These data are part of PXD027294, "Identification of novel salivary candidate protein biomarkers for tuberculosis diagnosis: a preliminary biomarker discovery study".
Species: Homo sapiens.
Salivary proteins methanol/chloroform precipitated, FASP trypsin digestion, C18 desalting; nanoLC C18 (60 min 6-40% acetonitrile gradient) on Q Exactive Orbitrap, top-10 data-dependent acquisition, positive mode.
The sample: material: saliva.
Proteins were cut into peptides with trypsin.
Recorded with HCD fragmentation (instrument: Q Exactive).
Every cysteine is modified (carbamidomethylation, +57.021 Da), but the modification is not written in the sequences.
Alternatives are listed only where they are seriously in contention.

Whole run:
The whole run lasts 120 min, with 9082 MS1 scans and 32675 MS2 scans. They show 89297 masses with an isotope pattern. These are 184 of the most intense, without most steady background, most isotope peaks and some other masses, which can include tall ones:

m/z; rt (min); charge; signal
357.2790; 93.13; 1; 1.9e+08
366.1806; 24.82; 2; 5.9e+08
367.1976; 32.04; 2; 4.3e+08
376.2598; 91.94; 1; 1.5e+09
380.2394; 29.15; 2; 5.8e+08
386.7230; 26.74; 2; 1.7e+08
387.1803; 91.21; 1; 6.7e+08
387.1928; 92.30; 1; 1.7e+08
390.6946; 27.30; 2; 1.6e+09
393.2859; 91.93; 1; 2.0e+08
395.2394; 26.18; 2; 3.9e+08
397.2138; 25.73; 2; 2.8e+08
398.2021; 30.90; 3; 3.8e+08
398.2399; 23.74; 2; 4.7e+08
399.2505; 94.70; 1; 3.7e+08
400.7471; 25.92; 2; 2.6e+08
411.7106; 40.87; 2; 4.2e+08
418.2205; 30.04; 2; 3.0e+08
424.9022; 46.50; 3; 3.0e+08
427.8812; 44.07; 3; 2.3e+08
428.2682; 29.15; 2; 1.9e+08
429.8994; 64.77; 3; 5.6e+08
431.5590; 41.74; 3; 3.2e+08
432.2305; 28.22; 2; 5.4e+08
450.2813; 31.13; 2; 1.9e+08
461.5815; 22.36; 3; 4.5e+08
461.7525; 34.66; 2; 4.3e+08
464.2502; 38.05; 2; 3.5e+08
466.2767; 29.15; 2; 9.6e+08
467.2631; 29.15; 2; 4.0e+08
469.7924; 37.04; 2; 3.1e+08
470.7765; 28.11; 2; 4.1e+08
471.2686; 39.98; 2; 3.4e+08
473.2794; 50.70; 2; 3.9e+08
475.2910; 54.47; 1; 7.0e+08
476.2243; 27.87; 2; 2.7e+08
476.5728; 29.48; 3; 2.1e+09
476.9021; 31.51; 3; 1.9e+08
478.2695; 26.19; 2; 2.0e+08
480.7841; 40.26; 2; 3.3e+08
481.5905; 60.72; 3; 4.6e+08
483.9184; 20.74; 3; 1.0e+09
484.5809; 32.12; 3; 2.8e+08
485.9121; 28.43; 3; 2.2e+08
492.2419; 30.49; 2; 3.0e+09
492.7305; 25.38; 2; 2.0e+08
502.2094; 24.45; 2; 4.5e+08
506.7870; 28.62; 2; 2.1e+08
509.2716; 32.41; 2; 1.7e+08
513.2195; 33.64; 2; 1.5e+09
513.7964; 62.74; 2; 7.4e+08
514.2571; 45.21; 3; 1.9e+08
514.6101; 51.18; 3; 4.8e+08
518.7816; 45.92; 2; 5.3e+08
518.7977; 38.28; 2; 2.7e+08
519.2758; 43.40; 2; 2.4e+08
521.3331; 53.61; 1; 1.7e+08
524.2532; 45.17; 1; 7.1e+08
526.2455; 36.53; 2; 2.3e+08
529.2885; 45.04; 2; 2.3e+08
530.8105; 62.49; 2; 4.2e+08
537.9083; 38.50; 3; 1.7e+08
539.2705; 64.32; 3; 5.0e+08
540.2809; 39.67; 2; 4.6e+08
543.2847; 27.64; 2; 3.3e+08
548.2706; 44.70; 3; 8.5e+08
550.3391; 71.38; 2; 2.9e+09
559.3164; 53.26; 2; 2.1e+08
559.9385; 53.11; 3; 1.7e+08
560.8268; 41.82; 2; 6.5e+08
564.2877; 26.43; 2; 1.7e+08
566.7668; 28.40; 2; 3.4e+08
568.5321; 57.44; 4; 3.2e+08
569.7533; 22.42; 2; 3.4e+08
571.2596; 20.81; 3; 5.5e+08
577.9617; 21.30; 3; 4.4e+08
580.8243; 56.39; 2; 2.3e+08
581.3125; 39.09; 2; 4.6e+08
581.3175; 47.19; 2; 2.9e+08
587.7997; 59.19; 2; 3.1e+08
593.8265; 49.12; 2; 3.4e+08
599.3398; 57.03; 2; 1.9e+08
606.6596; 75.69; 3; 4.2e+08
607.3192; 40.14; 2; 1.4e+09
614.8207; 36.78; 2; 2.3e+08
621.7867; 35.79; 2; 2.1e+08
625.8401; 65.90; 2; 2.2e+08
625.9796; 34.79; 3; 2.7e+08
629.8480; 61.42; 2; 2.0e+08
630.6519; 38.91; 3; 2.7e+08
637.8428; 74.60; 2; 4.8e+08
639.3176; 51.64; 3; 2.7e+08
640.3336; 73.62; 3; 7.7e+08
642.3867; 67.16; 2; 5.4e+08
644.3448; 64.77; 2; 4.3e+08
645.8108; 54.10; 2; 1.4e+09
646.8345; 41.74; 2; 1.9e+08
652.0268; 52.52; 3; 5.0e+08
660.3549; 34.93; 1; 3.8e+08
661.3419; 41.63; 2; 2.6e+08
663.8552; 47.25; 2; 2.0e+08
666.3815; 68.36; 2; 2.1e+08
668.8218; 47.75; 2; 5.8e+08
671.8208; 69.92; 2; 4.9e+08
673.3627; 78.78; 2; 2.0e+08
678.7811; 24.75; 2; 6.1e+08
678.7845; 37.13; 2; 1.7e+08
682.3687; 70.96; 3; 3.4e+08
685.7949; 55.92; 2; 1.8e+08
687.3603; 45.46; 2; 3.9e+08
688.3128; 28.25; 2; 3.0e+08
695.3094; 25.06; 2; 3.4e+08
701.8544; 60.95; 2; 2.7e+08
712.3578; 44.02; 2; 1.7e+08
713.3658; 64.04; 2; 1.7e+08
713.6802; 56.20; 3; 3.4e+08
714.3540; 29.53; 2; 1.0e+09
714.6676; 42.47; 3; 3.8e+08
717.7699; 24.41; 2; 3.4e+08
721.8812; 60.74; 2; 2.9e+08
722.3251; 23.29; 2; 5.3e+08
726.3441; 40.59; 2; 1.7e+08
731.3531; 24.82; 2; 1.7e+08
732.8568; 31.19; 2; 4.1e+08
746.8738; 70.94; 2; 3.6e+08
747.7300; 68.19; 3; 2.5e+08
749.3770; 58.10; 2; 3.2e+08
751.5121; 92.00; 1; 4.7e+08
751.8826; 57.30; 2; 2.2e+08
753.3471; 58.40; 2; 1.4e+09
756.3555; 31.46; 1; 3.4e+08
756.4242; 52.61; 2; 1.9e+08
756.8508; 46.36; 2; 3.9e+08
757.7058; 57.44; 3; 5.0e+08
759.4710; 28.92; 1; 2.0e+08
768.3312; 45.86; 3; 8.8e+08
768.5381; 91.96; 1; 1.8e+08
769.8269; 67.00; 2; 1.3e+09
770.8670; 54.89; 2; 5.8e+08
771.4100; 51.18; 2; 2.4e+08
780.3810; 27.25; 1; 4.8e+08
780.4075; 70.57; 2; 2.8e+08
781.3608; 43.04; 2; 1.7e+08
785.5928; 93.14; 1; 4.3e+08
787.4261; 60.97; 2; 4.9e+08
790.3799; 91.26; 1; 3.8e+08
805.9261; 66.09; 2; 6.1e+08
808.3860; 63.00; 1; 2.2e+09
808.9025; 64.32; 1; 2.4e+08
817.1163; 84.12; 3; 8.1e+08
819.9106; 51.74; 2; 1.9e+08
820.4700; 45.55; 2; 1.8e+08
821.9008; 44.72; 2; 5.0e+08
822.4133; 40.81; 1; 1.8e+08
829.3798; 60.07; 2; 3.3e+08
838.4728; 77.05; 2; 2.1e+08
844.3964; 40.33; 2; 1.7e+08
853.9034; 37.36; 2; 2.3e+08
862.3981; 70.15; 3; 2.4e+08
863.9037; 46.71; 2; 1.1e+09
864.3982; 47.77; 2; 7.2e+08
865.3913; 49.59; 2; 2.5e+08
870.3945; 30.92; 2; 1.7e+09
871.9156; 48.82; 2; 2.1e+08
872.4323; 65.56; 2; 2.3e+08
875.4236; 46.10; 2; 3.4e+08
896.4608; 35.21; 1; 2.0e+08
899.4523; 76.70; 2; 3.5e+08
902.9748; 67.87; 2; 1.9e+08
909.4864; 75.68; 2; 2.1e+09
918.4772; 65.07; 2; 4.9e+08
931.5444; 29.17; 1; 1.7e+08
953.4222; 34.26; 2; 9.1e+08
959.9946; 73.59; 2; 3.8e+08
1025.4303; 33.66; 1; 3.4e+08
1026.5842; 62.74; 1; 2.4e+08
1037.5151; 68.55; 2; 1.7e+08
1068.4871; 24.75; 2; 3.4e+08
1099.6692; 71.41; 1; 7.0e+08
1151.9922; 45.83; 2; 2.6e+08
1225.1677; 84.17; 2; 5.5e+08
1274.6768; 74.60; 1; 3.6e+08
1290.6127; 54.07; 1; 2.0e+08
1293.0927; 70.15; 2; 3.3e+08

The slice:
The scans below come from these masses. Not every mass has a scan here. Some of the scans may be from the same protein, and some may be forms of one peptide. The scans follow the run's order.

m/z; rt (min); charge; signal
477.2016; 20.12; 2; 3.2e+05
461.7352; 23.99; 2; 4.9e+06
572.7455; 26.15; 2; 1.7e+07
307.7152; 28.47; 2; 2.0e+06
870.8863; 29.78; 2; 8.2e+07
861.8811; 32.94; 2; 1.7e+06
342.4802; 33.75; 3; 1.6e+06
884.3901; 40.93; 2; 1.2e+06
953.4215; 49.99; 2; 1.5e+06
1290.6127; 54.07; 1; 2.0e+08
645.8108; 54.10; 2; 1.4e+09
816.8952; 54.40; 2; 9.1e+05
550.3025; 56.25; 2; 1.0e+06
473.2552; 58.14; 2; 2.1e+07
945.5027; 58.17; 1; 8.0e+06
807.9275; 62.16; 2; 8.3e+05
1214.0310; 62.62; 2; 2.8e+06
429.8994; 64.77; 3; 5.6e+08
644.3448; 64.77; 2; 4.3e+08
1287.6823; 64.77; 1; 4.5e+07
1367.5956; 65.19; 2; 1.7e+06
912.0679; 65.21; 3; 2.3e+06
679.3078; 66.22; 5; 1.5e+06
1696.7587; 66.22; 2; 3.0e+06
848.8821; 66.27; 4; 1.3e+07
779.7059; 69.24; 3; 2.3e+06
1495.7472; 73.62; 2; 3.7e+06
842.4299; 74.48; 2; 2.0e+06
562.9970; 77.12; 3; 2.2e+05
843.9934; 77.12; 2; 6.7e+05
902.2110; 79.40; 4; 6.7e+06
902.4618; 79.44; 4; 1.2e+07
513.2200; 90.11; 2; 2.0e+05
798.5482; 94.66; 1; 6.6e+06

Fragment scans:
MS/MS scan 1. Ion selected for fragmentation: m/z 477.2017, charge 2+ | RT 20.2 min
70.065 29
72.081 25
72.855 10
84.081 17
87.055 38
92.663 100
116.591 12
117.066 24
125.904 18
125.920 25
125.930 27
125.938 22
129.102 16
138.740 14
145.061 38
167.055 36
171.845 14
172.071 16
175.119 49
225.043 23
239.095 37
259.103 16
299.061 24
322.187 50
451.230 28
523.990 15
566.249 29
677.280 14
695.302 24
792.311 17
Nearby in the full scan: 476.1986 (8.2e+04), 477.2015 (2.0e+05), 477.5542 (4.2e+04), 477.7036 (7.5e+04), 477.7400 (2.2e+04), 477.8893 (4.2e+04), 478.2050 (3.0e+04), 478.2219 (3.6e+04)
Peptide: SGNEDEFR
Reliability: 99%
From: Alpha-amylase 1A (AMY1A, P0DUB6) (or a close relative)
Peak annotations:
  87.055 imm(N)
  117.066 a2
  145.061 b2
  175.119 y1
  259.103 b3
  322.187 y2
  451.230 y3
  695.302 y5
  792.311 y6-NH3

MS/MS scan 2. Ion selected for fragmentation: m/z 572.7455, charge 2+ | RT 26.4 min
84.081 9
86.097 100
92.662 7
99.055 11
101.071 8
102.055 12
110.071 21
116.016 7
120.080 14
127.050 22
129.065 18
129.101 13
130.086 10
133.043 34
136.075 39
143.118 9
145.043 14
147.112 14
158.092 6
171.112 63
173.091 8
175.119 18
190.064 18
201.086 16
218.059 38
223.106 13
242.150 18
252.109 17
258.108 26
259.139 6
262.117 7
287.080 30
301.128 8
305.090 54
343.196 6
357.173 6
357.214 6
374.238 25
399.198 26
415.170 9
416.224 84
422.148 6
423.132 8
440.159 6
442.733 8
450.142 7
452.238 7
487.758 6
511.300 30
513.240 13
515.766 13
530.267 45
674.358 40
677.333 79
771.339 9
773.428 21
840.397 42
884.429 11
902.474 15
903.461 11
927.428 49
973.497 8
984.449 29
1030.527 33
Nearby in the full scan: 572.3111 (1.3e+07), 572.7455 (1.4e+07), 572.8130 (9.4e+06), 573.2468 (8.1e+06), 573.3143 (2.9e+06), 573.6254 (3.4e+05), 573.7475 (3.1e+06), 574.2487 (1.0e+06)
Peptide: CGSYFNPGSR
Reliability: 99%
From: Alpha-amylase 1A (AMY1A, P0DUB6) (or a close relative)
Peak annotations:
  120.080 imm(F)
  133.043 a1
  136.075 imm(Y)
  158.092 y1-NH3
  175.119 y1
  190.064 a2
  218.059 b2
  262.117 int(FN)
  287.080 b3-H2O
  305.090 b3
  399.198 y4-NH3
  416.224 y4
  450.142 b4-H2O
  513.240 y5-NH3
  530.267 y5
  677.333 y6
  840.397 y7
  927.428 y8
  984.449 y9

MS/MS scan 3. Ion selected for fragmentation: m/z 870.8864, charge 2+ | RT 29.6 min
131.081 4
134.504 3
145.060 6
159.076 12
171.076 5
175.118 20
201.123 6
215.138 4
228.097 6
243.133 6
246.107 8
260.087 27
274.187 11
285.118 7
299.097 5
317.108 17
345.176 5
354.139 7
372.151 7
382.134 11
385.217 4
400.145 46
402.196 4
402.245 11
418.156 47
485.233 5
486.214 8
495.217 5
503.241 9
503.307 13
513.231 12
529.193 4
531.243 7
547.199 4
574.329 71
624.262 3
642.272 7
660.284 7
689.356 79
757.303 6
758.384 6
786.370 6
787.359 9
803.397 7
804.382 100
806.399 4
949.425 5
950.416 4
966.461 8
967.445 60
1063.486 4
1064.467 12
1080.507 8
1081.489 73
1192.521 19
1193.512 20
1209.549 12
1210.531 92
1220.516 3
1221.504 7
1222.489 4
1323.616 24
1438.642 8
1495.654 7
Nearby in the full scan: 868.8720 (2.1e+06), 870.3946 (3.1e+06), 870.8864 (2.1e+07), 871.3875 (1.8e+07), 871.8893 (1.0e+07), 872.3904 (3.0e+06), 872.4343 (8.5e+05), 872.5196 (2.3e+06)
Peptide: TGSGDIENYN[+0.9840]DATQVR
Reliability: 98%
From: Alpha-amylase 1A (AMY1A, P0DUB6) (or a close relative)
Peak annotations:
  131.081 a2
  145.060 int(GS)
  159.076 b2
  175.118 y1
  215.138 int(IE-CO)
  228.097 b3-H2O
  243.133 int(IE)
  246.107 b3
  260.087 int(SGD)
  274.187 y2
  285.118 b4-H2O
  317.108 int(GSGD)
  385.217 y3-NH3
  400.145 b5-H2O
  402.245 y3
  418.156 b5
  503.241 a6
  513.231 b6-H2O
  531.243 b6
  574.329 y5
  642.272 b7-H2O
  660.284 b7
  689.356 y6
  757.303 b8-NH3
  786.370 y7-H2O
  787.359 y7-NH3
  804.382 y7
  950.416 y8-NH3
  967.445 y8
  1063.486 y9-H2O
  1064.467 y9-NH3
  1081.489 y9
  1192.521 y10-H2O
  1193.512 y10-NH3
  1210.531 y10
  1323.616 y11
  1438.642 y12
  1495.654 y13

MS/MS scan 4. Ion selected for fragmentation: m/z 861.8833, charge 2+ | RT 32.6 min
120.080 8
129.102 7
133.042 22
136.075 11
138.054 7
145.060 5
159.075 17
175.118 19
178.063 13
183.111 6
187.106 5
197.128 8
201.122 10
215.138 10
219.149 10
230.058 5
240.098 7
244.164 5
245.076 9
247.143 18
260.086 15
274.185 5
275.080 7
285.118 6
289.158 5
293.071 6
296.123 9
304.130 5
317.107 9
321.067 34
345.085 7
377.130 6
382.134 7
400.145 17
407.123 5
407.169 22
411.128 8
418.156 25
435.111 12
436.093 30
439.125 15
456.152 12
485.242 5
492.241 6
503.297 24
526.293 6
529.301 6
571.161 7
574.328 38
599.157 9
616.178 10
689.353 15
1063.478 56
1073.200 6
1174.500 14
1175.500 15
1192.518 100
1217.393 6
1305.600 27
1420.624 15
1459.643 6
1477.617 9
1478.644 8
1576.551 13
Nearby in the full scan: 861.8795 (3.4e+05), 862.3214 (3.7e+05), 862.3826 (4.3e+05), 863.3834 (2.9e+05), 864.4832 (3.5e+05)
Peptide: TGSGDIEN[-17.0265]YNDATQVR
Reliability: 35%
Close rivals: TGSGDIENYN[-17.0265]DATQVR, probability 35%
These differ only in where the modification sits.
From: Alpha-amylase 1A (AMY1A, P0DUB6) (or a close relative), if the peptide is right
Peak annotations under the best match:
  136.075 imm(Y)
  145.060 int(GS)
  159.075 b2
  175.118 y1
  260.086 int(SGD)
  274.185 y2
  285.118 b4-H2O
  317.107 int(GSGD)
  400.145 b5-H2O
  418.156 b5
  503.297 y4
  574.328 y5
  689.353 y6
  1063.478 y9
  1174.500 y10-H2O
  1175.500 y10-NH3
  1192.518 y10
  1305.600 y11
  1420.624 y12
  1459.643 y13-H2O

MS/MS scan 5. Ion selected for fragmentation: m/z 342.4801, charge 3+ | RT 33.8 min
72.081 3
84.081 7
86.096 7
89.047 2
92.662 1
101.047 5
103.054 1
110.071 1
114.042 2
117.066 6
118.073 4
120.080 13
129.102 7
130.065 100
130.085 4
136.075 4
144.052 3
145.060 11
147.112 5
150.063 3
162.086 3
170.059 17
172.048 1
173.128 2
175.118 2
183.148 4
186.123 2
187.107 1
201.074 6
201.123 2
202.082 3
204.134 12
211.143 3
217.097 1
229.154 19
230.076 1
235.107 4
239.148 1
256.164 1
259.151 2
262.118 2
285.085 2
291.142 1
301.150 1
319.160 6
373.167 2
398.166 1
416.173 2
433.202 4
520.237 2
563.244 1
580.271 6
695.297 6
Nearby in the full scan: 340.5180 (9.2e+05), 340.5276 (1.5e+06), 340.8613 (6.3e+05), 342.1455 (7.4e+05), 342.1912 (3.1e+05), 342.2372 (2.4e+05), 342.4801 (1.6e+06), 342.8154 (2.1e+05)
Peptide: SGWDFNDGK
Reliability: 99%
From: Alpha-amylase 1A (AMY1A, P0DUB6) (or a close relative)
Peak annotations:
  84.081 imm(K-NH3)
  117.066 a2
  120.080 imm(F)
  129.102 y1-H2O
  130.085 y1-NH3
  145.060 b2
  147.112 y1
  186.123 y2-H2O
  187.107 y2-NH3
  204.134 y2
  301.150 y3-H2O
  319.160 y3
  416.173 y4-NH3
  433.202 y4
  563.244 y5-NH3
  580.271 y5
  695.297 y6

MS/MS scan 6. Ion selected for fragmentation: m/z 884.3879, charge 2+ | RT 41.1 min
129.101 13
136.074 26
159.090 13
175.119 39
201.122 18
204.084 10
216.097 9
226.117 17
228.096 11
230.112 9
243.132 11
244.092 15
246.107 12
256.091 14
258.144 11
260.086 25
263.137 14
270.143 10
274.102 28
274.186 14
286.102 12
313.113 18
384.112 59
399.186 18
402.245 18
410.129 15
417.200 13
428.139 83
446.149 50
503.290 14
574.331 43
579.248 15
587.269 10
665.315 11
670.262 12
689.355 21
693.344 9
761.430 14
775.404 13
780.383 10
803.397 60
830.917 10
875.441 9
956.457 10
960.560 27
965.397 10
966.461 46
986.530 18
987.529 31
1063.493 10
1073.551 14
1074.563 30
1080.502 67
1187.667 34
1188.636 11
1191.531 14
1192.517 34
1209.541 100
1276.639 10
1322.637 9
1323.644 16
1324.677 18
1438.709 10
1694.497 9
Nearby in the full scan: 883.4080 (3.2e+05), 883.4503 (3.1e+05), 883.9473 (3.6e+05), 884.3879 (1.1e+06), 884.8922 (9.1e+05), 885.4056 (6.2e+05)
Peptide: [+27.9949]-TGSGDIENYNDATQVR
Reliability: 35%
Close rivals: T[+27.9949]GSGDIENYNDATQVR, probability 30%; TGS[+27.9949]GDIENYNDATQVR, probability 25%
These differ only in where the modification sits.
From: Alpha-amylase 1A (AMY1A, P0DUB6) (or a close relative)
Peak annotations under the best match:
  136.074 imm(Y)
  175.119 y1
  216.097 int(EN-CO)
  230.112 int(TQ)
  243.132 int(IE)
  244.092 int(EN)
  246.107 a3
  256.091 b3-H2O
  260.086 int(SGD)
  274.102 b3
  274.186 y2
  313.113 b4-H2O
  402.245 y3
  428.139 b5-H2O
  446.149 b5
  503.290 y4
  574.331 y5
  670.262 b7-H2O
  689.355 y6
  803.397 y7
  966.461 y8
  1080.502 y9
  1191.531 y10-H2O
  1192.517 y10-NH3
  1209.541 y10
  1322.637 y11

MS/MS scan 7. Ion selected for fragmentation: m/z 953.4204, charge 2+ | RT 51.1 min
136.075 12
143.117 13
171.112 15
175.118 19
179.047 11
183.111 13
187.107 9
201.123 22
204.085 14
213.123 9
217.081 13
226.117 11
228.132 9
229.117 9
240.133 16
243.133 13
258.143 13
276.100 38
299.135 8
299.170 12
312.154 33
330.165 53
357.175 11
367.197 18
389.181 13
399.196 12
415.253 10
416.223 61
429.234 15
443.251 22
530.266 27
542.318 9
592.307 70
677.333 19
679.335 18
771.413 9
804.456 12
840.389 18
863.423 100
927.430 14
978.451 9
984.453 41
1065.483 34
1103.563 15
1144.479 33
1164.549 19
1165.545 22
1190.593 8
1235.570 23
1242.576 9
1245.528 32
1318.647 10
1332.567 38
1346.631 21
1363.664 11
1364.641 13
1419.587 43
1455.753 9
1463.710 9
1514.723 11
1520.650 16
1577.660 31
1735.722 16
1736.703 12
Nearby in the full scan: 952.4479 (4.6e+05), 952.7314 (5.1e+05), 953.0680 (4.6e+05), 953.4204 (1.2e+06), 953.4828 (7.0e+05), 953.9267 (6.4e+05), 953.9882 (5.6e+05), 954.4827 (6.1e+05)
Relative to scan 2, this peptide measures about 761.35 Da heavier. Shared peaks include scan 2's y1, y4, y5, y6, y7, y8 and y9.
Peptide: AVSAGTSSTCGSYFNPGSR
Reliability: 99%
From: Alpha-amylase 1A (AMY1A, P0DUB6) (or a close relative)
Peak annotations:
  136.075 imm(Y)
  143.117 a2
  171.112 b2
  175.118 y1
  240.133 b3-H2O
  258.143 b3
  399.196 y4-NH3
  416.223 y4
  530.266 y5
  677.333 y6
  840.389 y7
  927.430 y8
  984.453 y9
  1144.479 y10
  1245.528 y11
  1332.567 y12
  1419.587 y13
  1520.650 y14
  1577.660 y15
  1735.722 y17

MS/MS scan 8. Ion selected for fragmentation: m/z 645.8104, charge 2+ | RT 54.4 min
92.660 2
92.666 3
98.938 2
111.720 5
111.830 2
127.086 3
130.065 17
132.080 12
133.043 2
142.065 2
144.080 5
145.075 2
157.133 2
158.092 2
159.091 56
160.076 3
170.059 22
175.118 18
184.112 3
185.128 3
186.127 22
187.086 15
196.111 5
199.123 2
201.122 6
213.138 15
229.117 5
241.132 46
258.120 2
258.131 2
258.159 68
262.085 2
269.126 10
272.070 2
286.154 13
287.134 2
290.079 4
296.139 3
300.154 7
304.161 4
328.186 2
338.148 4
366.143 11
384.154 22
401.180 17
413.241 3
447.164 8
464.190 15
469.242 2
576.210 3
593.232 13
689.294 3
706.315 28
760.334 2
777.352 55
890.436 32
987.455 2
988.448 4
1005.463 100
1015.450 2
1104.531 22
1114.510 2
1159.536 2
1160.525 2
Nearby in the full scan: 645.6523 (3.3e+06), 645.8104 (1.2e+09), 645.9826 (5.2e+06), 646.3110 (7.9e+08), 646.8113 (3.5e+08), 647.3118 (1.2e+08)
Peptide: WVDIALECER
Reliability: 99%
From: Alpha-amylase 1A (AMY1A, P0DUB6) (or a close relative)
Peak annotations:
  133.043 imm(C(cam))
  157.133 int(IA-CO)
  158.092 y1-NH3
  159.091 imm(W)
  175.118 y1
  185.128 int(IA)
  201.122 int(DI-CO)
  229.117 int(DI)
  258.159 a2
  262.085 int(EC-CO)
  272.070 int(EC-H2O)
  286.154 b2
  287.134 y2-NH3
  290.079 int(EC)
  300.154 int(DIA)
  304.161 y2
  328.186 int(VDI)
  401.180 b3
  413.241 int(DIAL)
  447.164 y3-NH3
  464.190 y3
  576.210 y4-NH3
  593.232 y4
  689.294 y5-NH3
  706.315 y5
  777.352 y6
  890.436 y7
  987.455 b8
  1005.463 y8
  1104.531 y9

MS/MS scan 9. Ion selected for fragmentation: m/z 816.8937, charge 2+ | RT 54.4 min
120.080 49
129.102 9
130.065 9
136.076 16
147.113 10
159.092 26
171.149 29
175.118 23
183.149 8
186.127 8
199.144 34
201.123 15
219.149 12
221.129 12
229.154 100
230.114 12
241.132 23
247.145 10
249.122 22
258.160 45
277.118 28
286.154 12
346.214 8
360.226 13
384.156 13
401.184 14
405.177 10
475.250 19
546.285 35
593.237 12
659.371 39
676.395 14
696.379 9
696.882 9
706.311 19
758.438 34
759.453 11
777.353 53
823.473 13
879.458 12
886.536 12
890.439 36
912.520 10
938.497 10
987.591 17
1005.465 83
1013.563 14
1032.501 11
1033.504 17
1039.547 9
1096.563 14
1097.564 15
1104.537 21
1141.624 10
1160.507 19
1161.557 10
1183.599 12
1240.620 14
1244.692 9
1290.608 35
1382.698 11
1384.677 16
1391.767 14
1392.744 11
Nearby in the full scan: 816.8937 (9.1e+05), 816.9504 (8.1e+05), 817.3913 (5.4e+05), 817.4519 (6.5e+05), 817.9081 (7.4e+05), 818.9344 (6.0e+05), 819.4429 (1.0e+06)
Compared with scan 8, this peptide measures about 342.17 Da heavier. The peaks in common include scan 8's y1, y4, y5, y6, y7, y8 and y9.
Peptide: WRWVDIALECER
Reliability: 90%
From: Alpha-amylase 1A (AMY1A, P0DUB6) (or a close relative)
Peak annotations:
  159.092 imm(W)
  175.118 y1
  286.154 y2-H2O
  401.184 int(WVD)
  593.237 y4
  706.311 y5
  777.353 y6
  890.439 y7
  1005.465 y8
  1104.537 y9
  1290.608 y10

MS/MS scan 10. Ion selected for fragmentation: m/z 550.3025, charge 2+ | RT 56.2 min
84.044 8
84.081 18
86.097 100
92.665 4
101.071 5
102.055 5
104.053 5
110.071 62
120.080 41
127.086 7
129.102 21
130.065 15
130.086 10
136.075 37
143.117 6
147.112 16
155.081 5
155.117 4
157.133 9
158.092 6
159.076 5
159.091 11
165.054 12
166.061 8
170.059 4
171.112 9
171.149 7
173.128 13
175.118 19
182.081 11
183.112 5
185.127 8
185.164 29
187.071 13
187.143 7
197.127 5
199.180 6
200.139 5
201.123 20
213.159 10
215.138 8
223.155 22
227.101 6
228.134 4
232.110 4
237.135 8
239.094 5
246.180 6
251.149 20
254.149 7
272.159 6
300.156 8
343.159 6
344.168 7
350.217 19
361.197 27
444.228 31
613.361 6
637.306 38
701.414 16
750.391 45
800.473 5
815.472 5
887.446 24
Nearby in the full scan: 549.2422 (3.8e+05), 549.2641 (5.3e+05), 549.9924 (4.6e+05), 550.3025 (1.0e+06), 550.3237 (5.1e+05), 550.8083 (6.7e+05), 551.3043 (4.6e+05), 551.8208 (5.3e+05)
Peptide: IVHLFEWR
Reliability: 95%
From: Alpha-amylase 1A (AMY1A, P0DUB6) (or a close relative)
Peak annotations:
  84.044 imm(E-H2O)
  86.097 imm(L/I)
  102.055 imm(E)
  110.071 imm(H)
  120.080 imm(F)
  158.092 y1-NH3
  159.091 imm(W)
  175.118 y1
  185.164 a2
  213.159 b2
  223.155 int(HL-CO)
  237.135 int(VH)
  251.149 int(HL)
  344.168 y2-NH3
  350.217 b3
  361.197 y2
  444.228 y6²⁺
  637.306 y4
  750.391 y5
  887.446 y6

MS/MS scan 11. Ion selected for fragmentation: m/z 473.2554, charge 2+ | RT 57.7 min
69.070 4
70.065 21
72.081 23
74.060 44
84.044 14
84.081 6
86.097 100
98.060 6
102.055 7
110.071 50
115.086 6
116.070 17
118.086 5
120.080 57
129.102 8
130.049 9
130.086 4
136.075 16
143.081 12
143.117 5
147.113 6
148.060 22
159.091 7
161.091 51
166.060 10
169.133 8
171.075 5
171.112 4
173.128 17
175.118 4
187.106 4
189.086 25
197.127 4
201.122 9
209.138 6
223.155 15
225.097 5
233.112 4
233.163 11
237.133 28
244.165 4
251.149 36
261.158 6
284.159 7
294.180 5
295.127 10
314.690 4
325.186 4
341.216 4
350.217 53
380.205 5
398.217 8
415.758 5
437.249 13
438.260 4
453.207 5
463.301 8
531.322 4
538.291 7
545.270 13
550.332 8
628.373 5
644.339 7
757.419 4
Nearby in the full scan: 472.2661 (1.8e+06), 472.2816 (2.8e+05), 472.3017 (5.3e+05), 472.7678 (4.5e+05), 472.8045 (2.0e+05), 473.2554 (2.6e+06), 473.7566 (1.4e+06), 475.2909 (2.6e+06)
Peptide: TSIVHLFE
Reliability: 99%
From: Alpha-amylase 1A (AMY1A, P0DUB6) (or a close relative)
Peak annotations:
  72.081 imm(V)
  74.060 a1
  84.044 imm(E-H2O)
  86.097 imm(L/I)
  102.055 imm(E)
  110.071 imm(H)
  120.080 imm(F)
  130.049 y1-H2O
  148.060 y1
  161.091 a2
  171.075 b2-H2O
  173.128 int(SI-CO)
  189.086 b2
  201.122 int(SI)
  209.138 int(VH-CO)
  223.155 int(HL-CO)
  233.163 int(LF-CO)
  237.133 int(VH)
  251.149 int(HL)
  261.158 int(LF)
  284.159 b3-H2O
  295.127 y2
  350.217 int(IVH)
  398.217 int(HLF)
  437.249 int(SIVH)
  463.301 int(IVHL)
  538.291 b5
  545.270 y4
  644.339 y5
  757.419 y6

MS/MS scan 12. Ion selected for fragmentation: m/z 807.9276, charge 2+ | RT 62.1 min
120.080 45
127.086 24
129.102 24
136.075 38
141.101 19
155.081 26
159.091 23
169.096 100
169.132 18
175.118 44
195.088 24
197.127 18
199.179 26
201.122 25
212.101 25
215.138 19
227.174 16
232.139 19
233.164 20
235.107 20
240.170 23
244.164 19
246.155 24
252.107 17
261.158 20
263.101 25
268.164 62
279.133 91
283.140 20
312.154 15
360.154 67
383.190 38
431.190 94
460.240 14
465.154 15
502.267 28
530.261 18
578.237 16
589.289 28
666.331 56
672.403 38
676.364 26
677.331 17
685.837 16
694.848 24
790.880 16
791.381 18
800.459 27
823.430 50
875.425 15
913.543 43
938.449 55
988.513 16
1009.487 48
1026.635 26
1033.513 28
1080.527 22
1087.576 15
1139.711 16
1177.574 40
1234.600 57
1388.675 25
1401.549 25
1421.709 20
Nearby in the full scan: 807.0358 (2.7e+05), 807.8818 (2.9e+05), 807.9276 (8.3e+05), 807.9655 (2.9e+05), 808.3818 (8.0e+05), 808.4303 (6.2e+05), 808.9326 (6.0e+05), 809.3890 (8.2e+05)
Peptide: LLGPGPAADFSVSVER
Reliability: 99%
From: Alpha-N-acetylglucosaminidase (NAGLU, P54802)
Peak annotations:
  120.080 imm(F)
  175.118 y1
  199.179 a2
  212.101 int(GPG)
  227.174 b2
  268.164 int(LGP)
  589.289 y11²⁺
  666.331 y13²⁺
  676.364 y6
  685.837 y14-H2O²⁺
  694.848 y14²⁺
  823.430 y7
  938.449 y8
  1009.487 y9
  1080.527 y10
  1177.574 y11
  1234.600 y12
  1388.675 y14

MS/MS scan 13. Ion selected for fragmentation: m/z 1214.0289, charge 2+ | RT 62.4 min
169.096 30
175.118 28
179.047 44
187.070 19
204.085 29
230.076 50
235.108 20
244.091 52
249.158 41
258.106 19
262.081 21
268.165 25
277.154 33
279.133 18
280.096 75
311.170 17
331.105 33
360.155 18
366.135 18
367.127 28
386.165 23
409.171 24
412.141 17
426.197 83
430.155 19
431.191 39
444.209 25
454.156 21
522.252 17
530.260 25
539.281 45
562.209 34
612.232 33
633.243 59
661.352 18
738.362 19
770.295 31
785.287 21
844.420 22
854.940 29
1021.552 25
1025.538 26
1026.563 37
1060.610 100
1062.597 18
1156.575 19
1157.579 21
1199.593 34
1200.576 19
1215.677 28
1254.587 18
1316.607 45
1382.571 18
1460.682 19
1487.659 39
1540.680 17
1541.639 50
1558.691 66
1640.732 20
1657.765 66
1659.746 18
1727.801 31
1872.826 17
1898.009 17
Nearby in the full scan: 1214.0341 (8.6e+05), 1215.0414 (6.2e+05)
Peptide: IYVDAVINHMCGNAVSAGTSSTC
Reliability: 90%
From: Alpha-amylase 1A (AMY1A, P0DUB6) (or a close relative)
Peak annotations:
  179.047 y1
  249.158 a2
  262.081 y2-H2O
  277.154 b2
  280.096 y2
  367.127 y3
  454.156 y4
  612.232 y6
  661.352 b6
  770.295 y8
  1025.538 b9
  1156.575 b10
  1157.579 b10 13C
  1316.607 b11
  1487.659 b13
  1540.680 b14-H2O
  1558.691 b14
  1640.732 b15-NH3
  1657.765 b15
  1727.801 b16-NH3

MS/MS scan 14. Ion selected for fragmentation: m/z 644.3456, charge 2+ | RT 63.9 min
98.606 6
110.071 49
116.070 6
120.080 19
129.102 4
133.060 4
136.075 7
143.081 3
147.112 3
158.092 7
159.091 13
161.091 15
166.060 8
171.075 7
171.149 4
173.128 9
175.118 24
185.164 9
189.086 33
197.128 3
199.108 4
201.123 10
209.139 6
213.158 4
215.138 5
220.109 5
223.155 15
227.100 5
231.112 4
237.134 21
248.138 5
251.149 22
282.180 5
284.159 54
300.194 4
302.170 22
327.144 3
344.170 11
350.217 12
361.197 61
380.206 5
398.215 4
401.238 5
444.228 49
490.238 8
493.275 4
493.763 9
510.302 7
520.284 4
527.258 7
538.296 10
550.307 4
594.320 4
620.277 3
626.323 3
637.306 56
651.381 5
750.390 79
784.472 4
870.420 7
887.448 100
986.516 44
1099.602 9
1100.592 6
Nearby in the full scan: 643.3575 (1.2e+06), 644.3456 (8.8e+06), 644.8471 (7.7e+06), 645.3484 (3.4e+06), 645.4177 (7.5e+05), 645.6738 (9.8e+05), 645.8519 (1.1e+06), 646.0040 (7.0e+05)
Relative to scan 10, this peptide measures about 188.09 Da heavier. Recurring here: scan 10's y1, y2, y4, y5, y6 and y6²⁺. Moved by the same mass: that scan's b2 to 401.238 (b4 here), b3 to 538.296 (b5 here).
Peptide: TSIVHLFEWR
Reliability: 99%
From: Alpha-amylase 1A (AMY1A, P0DUB6) (or a close relative)
Peak annotations:
  110.071 imm(H)
  120.080 imm(F)
  158.092 y1-NH3
  159.091 imm(W)
  161.091 a2
  171.075 b2-H2O
  173.128 int(SI-CO)
  175.118 y1
  185.164 int(IV-CO)
  189.086 b2
  201.123 int(SI)
  209.139 int(VH-CO)
  213.158 int(IV)
  223.155 int(HL-CO)
  237.134 int(VH)
  251.149 int(HL)
  284.159 b3-H2O
  302.170 b3
  344.170 y2-NH3
  350.217 int(IVH)
  361.197 y2
  398.215 int(HLF)
  401.238 b4
  444.228 y6²⁺
  490.238 y3
  493.763 y7²⁺
  510.302 a5
  520.284 b5-H2O
  527.258 int(HLFE)
  538.296 b5
  550.307 y8²⁺
  620.277 y4-NH3
  637.306 y4
  651.381 b6
  750.390 y5
  870.420 y6-NH3
  887.448 y6
  986.516 y7
  1099.602 y8

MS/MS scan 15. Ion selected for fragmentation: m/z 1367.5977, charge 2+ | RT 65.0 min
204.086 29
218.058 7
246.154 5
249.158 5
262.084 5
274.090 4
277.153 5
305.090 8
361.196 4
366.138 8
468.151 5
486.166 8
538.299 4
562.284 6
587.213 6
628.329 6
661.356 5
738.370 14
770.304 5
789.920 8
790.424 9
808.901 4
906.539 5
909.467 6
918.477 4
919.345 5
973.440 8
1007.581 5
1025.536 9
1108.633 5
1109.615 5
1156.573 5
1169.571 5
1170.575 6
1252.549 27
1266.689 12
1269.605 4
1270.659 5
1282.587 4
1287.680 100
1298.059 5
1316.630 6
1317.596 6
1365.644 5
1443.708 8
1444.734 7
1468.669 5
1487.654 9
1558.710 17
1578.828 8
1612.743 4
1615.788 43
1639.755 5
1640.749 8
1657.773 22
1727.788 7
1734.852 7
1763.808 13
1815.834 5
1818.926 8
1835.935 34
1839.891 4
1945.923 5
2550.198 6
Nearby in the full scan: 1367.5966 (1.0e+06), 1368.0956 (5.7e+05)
Relative to scan 13, this peptide measures about 307.14 Da heavier. The peaks in common include that scan's b2, b6, b9, b10, b11, b13, b14 and b15.
Peptide: IYVDAVINHMCGNAVSAGTSSTCGSY
Reliability: 90%
From: Alpha-amylase 1A (AMY1A, P0DUB6) (or a close relative)
Peak annotations:
  249.158 a2
  277.153 b2
  305.090 int(CGS)
  468.151 y4-H2O
  486.166 y4
  562.284 b5
  587.213 y5
  661.356 b6
  919.345 y9
  1025.536 b9
  1156.573 b10
  1316.630 b11
  1487.654 b13
  1558.710 b14
  1639.755 b15-H2O
  1640.749 b15-NH3
  1657.773 b15
  1727.788 b16-NH3
  1815.834 b17

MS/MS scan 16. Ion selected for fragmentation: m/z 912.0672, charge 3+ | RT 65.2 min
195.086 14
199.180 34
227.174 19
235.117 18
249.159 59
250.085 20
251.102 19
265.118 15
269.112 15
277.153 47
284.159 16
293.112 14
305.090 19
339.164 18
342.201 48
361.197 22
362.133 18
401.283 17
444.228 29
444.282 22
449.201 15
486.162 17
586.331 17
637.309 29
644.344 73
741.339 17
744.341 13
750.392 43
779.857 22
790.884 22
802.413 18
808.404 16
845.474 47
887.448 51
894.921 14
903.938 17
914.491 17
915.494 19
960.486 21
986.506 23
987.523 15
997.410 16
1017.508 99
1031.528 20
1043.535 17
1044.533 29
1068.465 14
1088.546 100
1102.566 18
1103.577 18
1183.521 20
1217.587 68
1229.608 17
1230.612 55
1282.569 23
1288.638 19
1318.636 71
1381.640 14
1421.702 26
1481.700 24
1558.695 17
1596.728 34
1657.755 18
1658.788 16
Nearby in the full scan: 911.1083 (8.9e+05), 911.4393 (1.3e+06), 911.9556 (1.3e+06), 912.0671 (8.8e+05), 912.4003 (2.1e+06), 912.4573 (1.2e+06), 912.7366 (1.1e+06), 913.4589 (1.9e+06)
The same neutral mass as scan 15, at another charge and at about the same time. The peaks in common include scan 15's b2, b14 and y4.
Peptide: IYVDAVINHMCGNAVSAGTSSTCGSY
Reliability: 60%
From: Alpha-amylase 1A (AMY1A, P0DUB6) (or a close relative), if the peptide is right
Peak annotations:
  249.159 a2
  251.102 y2-H2O
  269.112 y2
  277.153 b2
  486.162 y4
  744.341 b13²⁺
  779.857 b14²⁺
  1558.695 b14

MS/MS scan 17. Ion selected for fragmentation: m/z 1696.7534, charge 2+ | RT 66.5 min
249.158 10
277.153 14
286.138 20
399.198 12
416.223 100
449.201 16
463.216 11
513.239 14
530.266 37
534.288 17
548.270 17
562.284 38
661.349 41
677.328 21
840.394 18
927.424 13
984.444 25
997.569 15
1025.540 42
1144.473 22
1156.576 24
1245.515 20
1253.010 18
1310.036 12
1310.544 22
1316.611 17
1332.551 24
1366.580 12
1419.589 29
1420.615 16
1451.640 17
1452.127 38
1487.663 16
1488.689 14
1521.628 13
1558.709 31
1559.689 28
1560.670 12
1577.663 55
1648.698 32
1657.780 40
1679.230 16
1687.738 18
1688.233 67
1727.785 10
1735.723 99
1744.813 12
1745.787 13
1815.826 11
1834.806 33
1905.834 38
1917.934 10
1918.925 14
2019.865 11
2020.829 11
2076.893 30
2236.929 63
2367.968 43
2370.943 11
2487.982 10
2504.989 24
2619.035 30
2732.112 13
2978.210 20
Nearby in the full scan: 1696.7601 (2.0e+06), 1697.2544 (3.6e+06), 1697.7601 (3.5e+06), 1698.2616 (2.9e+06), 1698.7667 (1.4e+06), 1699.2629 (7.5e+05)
Relative to scan 15, this peptide measures about 658.31 Da heavier. Recurring here: scan 15's b6, b9, b10, b11, b13, b14, b15 and b17. Moved by the same mass: scan 15's y4 to 1144.473 (y10 here), y5 to 1245.515 (y11 here), y9 to 1577.663 (y15 here).
Peptide: IYVDAVINHMCGNAVSAGTSSTCGSYFNPGSR
Reliability: 99%
From: Alpha-amylase 1A (AMY1A, P0DUB6) (or a close relative)
Peak annotations:
  249.158 a2
  277.153 b2
  286.138 int(VDA)
  399.198 y4-NH3
  416.223 y4
  449.201 int(YVDA)
  513.239 y5-NH3
  530.266 y5
  534.288 a5
  562.284 b5
  661.349 b6
  677.328 y6
  840.394 y7
  927.424 y8
  984.444 y9
  1025.540 b9
  1144.473 y10
  1156.576 b10
  1245.515 y11
  1253.010 y24²⁺
  1310.036 y25²⁺
  1310.544 y25²⁺ 13C
  1316.611 b11
  1332.551 y12
  1366.580 y26²⁺
  1419.589 y13
  1451.640 y28²⁺
  1487.663 b13
  1558.709 b14
  1577.663 y15
  1648.698 y16
  1657.780 b15
  1687.738 parent-H2O²⁺
  1688.233 parent-NH3²⁺
  1727.785 b16-NH3
  1735.723 y17
  1744.813 b16
  1815.826 b17
  1834.806 y18
  1905.834 y19
  2019.865 y20
  2076.893 y21
  2236.929 y22
  2367.968 y23
  2487.982 y24-NH3
  2504.989 y24
  2619.035 y25
  2732.112 y26

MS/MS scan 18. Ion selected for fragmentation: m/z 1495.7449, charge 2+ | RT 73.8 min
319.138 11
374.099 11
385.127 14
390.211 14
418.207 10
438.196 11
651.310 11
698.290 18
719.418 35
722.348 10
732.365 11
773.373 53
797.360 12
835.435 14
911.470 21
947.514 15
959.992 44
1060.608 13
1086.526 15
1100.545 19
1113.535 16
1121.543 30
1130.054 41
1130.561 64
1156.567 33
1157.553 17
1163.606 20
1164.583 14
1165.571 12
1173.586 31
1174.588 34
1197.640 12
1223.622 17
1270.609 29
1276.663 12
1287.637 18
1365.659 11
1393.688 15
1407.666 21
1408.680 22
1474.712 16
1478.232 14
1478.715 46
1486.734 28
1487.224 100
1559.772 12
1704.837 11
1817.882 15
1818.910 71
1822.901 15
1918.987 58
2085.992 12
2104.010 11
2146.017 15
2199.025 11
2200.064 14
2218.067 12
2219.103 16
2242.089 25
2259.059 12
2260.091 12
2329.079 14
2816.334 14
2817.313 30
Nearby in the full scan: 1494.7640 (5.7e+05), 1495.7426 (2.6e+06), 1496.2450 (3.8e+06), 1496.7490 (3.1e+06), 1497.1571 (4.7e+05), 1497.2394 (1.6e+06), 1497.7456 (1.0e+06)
Peptide: GFGGVQVSPPNENVAIHNPFRPWWER
Reliability: 90%
From: Alpha-amylase 1A (AMY1A, P0DUB6) (or a close relative)
Peak annotations:
  319.138 b4
  390.211 a5
  418.207 b5
  438.196 int(PPNE)
  651.310 int(PPNENV)
  732.365 b8
  773.373 y5
  911.470 y14²⁺
  1100.545 b21-H2O²⁺
  1121.543 y18-NH3²⁺
  1130.054 y18²⁺
  1130.561 y18²⁺ 13C
  1156.567 y8-NH3
  1164.583 y19-H2O²⁺
  1173.586 y8
  1174.588 y8 13C
  1270.609 y9-NH3
  1287.637 y9
  1365.659 b14-NH3
  1393.688 y24²⁺
  1407.666 y10-NH3
  1408.680 b25²⁺
  1486.734 parent-H2O²⁺
  1487.224 parent-NH3²⁺
  1817.882 b18
  2200.064 b21-H2O
  2218.067 b21
  2242.089 y18-NH3
  2329.079 y19-NH3
  2816.334 b25

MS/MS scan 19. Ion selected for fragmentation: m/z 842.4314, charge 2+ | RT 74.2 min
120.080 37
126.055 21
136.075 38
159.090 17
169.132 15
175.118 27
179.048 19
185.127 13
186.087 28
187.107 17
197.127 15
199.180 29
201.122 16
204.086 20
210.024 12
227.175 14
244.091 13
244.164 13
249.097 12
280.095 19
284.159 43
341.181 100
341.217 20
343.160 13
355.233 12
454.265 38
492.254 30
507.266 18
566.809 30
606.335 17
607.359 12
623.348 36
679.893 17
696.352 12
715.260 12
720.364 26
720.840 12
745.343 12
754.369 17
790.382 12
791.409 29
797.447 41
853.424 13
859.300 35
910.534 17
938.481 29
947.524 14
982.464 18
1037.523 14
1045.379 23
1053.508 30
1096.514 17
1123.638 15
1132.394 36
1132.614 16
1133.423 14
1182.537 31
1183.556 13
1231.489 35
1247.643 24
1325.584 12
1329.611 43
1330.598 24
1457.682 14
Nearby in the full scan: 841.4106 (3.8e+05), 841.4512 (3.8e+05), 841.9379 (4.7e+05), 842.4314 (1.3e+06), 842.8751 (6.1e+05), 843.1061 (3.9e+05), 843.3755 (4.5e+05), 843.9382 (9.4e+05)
Peptide: LIQFEDFANVNAFR
Reliability: 99%
From: NADP-dependent malic enzyme (ME1, P48163)
Peak annotations:
  120.080 imm(F)
  175.118 y1
  199.180 a2
  227.175 b2
  355.233 b3
  507.266 y4
  606.335 y5
  791.409 y7
  938.481 y8
  1053.508 y9
  1329.611 y11
  1457.682 y12

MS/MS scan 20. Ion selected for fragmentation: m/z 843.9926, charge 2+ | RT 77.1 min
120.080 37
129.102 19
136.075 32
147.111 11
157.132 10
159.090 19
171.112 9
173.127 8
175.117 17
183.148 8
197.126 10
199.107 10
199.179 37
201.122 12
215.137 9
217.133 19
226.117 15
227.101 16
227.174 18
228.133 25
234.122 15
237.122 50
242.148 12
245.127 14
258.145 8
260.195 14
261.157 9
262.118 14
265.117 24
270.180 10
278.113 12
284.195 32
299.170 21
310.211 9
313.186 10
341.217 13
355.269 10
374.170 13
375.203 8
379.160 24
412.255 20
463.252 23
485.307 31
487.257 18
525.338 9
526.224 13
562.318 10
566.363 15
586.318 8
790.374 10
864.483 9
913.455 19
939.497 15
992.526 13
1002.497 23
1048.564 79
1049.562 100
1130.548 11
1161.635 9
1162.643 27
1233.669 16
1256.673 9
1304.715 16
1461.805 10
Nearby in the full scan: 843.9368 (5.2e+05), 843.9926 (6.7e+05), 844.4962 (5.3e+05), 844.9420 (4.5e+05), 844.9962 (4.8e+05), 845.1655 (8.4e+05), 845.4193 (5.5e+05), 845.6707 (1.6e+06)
Peptide: LIGVAAIGGAFSEQILK
Reliability: 99%
From: NADP-dependent malic enzyme (ME1, P48163)
Peak annotations:
  120.080 imm(F)
  129.102 y1-H2O
  147.111 y1
  199.179 a2
  227.174 b2
  228.133 int(GVA)
  242.148 int(VAA)
  260.195 y2
  270.180 int(IGV)
  284.195 b3
  299.170 int(GVAA)
  313.186 int(AAIG)
  341.217 int(IGVA)
  355.269 y3-H2O
  525.338 b6
  864.483 y7
  992.526 y9
  1049.562 y10
  1162.643 y11
  1233.669 y12
  1304.715 y13

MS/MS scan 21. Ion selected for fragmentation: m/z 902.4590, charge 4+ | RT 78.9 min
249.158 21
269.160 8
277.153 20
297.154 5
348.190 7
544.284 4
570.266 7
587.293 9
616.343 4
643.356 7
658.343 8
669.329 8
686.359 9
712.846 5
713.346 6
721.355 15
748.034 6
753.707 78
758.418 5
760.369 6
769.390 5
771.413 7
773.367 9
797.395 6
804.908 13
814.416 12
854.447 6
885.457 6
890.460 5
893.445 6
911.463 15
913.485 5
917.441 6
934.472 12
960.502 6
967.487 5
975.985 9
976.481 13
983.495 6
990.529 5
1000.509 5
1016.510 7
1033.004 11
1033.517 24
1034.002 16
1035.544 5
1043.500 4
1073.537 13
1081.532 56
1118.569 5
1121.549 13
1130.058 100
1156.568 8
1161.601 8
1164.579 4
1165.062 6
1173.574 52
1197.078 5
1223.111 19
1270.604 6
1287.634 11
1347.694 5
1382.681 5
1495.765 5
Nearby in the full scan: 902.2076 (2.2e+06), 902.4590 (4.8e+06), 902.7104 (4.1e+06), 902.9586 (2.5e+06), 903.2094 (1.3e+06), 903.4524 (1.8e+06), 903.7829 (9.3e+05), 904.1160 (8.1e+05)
Peptide: unassigned

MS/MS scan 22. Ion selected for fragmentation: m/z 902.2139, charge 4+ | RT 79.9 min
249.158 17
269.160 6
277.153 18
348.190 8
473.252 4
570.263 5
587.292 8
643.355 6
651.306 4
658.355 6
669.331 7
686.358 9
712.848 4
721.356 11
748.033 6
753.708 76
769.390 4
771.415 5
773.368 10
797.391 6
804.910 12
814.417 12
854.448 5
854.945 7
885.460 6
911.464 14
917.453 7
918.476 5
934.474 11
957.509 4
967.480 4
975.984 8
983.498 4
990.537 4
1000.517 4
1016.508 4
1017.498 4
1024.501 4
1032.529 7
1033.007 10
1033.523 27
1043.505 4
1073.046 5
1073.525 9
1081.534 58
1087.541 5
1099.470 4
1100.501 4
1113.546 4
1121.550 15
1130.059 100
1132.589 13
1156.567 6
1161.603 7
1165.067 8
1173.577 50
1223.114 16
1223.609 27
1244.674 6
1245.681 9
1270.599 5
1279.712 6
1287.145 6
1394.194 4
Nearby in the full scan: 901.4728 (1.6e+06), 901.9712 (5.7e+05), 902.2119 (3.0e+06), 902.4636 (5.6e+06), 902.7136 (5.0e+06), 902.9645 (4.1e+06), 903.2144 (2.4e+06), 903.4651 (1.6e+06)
Relative to scan 18, this peptide measures about 615.35 Da heavier. The peaks in common include scan 18's y5, y8, y14²⁺ and y18²⁺. Shifted by that mass: that scan's b4 to 934.474 (b9 here).
Peptide: YLAPK[+43.0058]GFGGVQVSPPNENVAIHNPFRPWWER
Reliability: 80%
From: Alpha-amylase 1A (AMY1A, P0DUB6) (or a close relative), if the peptide is right
Peak annotations:
  249.158 a2
  269.160 int(PK[+43.0058])
  277.153 b2
  348.190 b3
  587.292 y8²⁺
  651.306 int(PPNENV)
  712.848 y10²⁺
  721.356 y17³⁺
  753.708 y18³⁺
  769.390 y11²⁺
  771.415 b15²⁺
  773.368 y5
  804.910 y12²⁺
  854.448 y13²⁺
  854.945 y13²⁺ 13C
  911.464 y14²⁺
  917.453 b9-NH3
  934.474 b9
  967.480 y15-NH3²⁺
  975.984 y15²⁺
  1016.508 b10-NH3
  1024.501 y16-NH3²⁺
  1033.007 y16²⁺
  1081.534 y17²⁺
  1121.550 y18-NH3²⁺
  1130.059 y18²⁺
  1156.567 y8-NH3
  1161.603 b11
  1165.067 y19-NH3²⁺
  1173.577 y8
  1223.114 y20²⁺
  1223.609 y20²⁺ 13C
  1270.599 y9-NH3
  1287.145 y21²⁺

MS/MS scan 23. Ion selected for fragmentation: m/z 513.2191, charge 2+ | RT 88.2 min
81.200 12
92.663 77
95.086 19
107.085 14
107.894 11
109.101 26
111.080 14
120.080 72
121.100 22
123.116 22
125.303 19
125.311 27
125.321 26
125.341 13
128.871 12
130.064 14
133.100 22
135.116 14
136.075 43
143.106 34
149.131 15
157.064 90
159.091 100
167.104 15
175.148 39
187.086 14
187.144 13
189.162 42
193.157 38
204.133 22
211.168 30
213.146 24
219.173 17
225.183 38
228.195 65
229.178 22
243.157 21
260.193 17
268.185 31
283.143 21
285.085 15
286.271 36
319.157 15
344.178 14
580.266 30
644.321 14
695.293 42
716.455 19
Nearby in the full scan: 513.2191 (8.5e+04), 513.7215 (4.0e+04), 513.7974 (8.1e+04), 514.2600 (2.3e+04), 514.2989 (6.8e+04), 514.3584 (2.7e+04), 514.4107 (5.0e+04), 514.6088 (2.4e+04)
The same neutral mass as scan 5, in a different charge state, but 54 min later. Shared peaks include that scan's y2, y3, y5 and y6.
Peptide: SGWDFNDGK
Reliability: 55%
From: Alpha-amylase 1A (AMY1A, P0DUB6) (or a close relative), if the peptide is right
Peak annotations:
  120.080 imm(F)
  159.091 imm(W)
  204.133 y2
  319.157 y3
  580.266 y5
  695.293 y6

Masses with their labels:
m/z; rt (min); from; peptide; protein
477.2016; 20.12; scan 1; SGNEDEFR; AMY1A (or a close relative)
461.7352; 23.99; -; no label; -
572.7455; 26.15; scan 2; CGSYFNPGSR; AMY1A (or a close relative)
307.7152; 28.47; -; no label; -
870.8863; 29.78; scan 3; TGSGDIENYN[+0.9840]DATQVR; AMY1A (or a close relative)
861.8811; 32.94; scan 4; TGSGDIEN[-17.0265]YNDATQVR (only a guess); AMY1A (or a close relative), if the peptide is right
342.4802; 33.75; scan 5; SGWDFNDGK; AMY1A (or a close relative)
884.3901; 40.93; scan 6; [+27.9949]-TGSGDIENYNDATQVR (site uncertain); AMY1A (or a close relative)
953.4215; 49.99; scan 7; AVSAGTSSTCGSYFNPGSR; AMY1A (or a close relative)
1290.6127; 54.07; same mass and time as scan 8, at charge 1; WVDIALECER; AMY1A (or a close relative)
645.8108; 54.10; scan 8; WVDIALECER; AMY1A (or a close relative)
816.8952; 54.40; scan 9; WRWVDIALECER; AMY1A (or a close relative)
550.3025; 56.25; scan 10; IVHLFEWR; AMY1A (or a close relative)
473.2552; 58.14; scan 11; TSIVHLFE; AMY1A (or a close relative)
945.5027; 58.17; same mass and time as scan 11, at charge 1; TSIVHLFE; AMY1A (or a close relative)
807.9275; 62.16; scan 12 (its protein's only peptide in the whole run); LLGPGPAADFSVSVER; NAGLU (rests on one peptide)
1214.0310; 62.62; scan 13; IYVDAVINHMCGNAVSAGTSSTC; AMY1A (or a close relative)
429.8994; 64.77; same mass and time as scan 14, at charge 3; TSIVHLFEWR; AMY1A (or a close relative)
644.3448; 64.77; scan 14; TSIVHLFEWR; AMY1A (or a close relative)
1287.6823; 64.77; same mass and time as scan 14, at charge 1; TSIVHLFEWR; AMY1A (or a close relative)
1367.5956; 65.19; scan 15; IYVDAVINHMCGNAVSAGTSSTCGSY; AMY1A (or a close relative)
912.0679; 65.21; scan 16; IYVDAVINHMCGNAVSAGTSSTCGSY (uncertain); AMY1A (or a close relative), if the peptide is right
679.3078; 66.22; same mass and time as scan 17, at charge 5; IYVDAVINHMCGNAVSAGTSSTCGSYFNPGSR; AMY1A (or a close relative)
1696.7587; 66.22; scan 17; IYVDAVINHMCGNAVSAGTSSTCGSYFNPGSR; AMY1A (or a close relative)
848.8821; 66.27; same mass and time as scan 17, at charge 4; IYVDAVINHMCGNAVSAGTSSTCGSYFNPGSR; AMY1A (or a close relative)
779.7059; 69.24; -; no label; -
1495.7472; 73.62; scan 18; GFGGVQVSPPNENVAIHNPFRPWWER; AMY1A (or a close relative)
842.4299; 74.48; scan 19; LIQFEDFANVNAFR; ME1
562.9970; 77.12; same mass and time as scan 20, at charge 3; LIGVAAIGGAFSEQILK; ME1
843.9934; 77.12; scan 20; LIGVAAIGGAFSEQILK; ME1
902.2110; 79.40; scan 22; YLAPK[+43.0058]GFGGVQVSPPNENVAIHNPFRPWWER (uncertain); AMY1A (or a close relative), if the peptide is right
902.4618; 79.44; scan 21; no label; -
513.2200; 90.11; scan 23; SGWDFNDGK (uncertain); AMY1A (or a close relative), if the peptide is right
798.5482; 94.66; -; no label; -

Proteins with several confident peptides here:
- Scans 1, 2, 3, 5, 6, 7, 8, 9, 10, 11, 13, 14, 15, 17 and 18: 14 peptides of Alpha-amylase 1A (AMY1A, P0DUB6). These scans cover residues 26-45, 51-76, 88-95, 108-139, 147-155 and 158-173 of its 511 residues. Each could also come from a close relative. Scans 4, 16, 22 and 23 may belong here too.
- Scans 19 and 20: 2 peptides of NADP-dependent malic enzyme (ME1, P48163). These scans cover residues 241-254 and 376-392 of its 572 residues.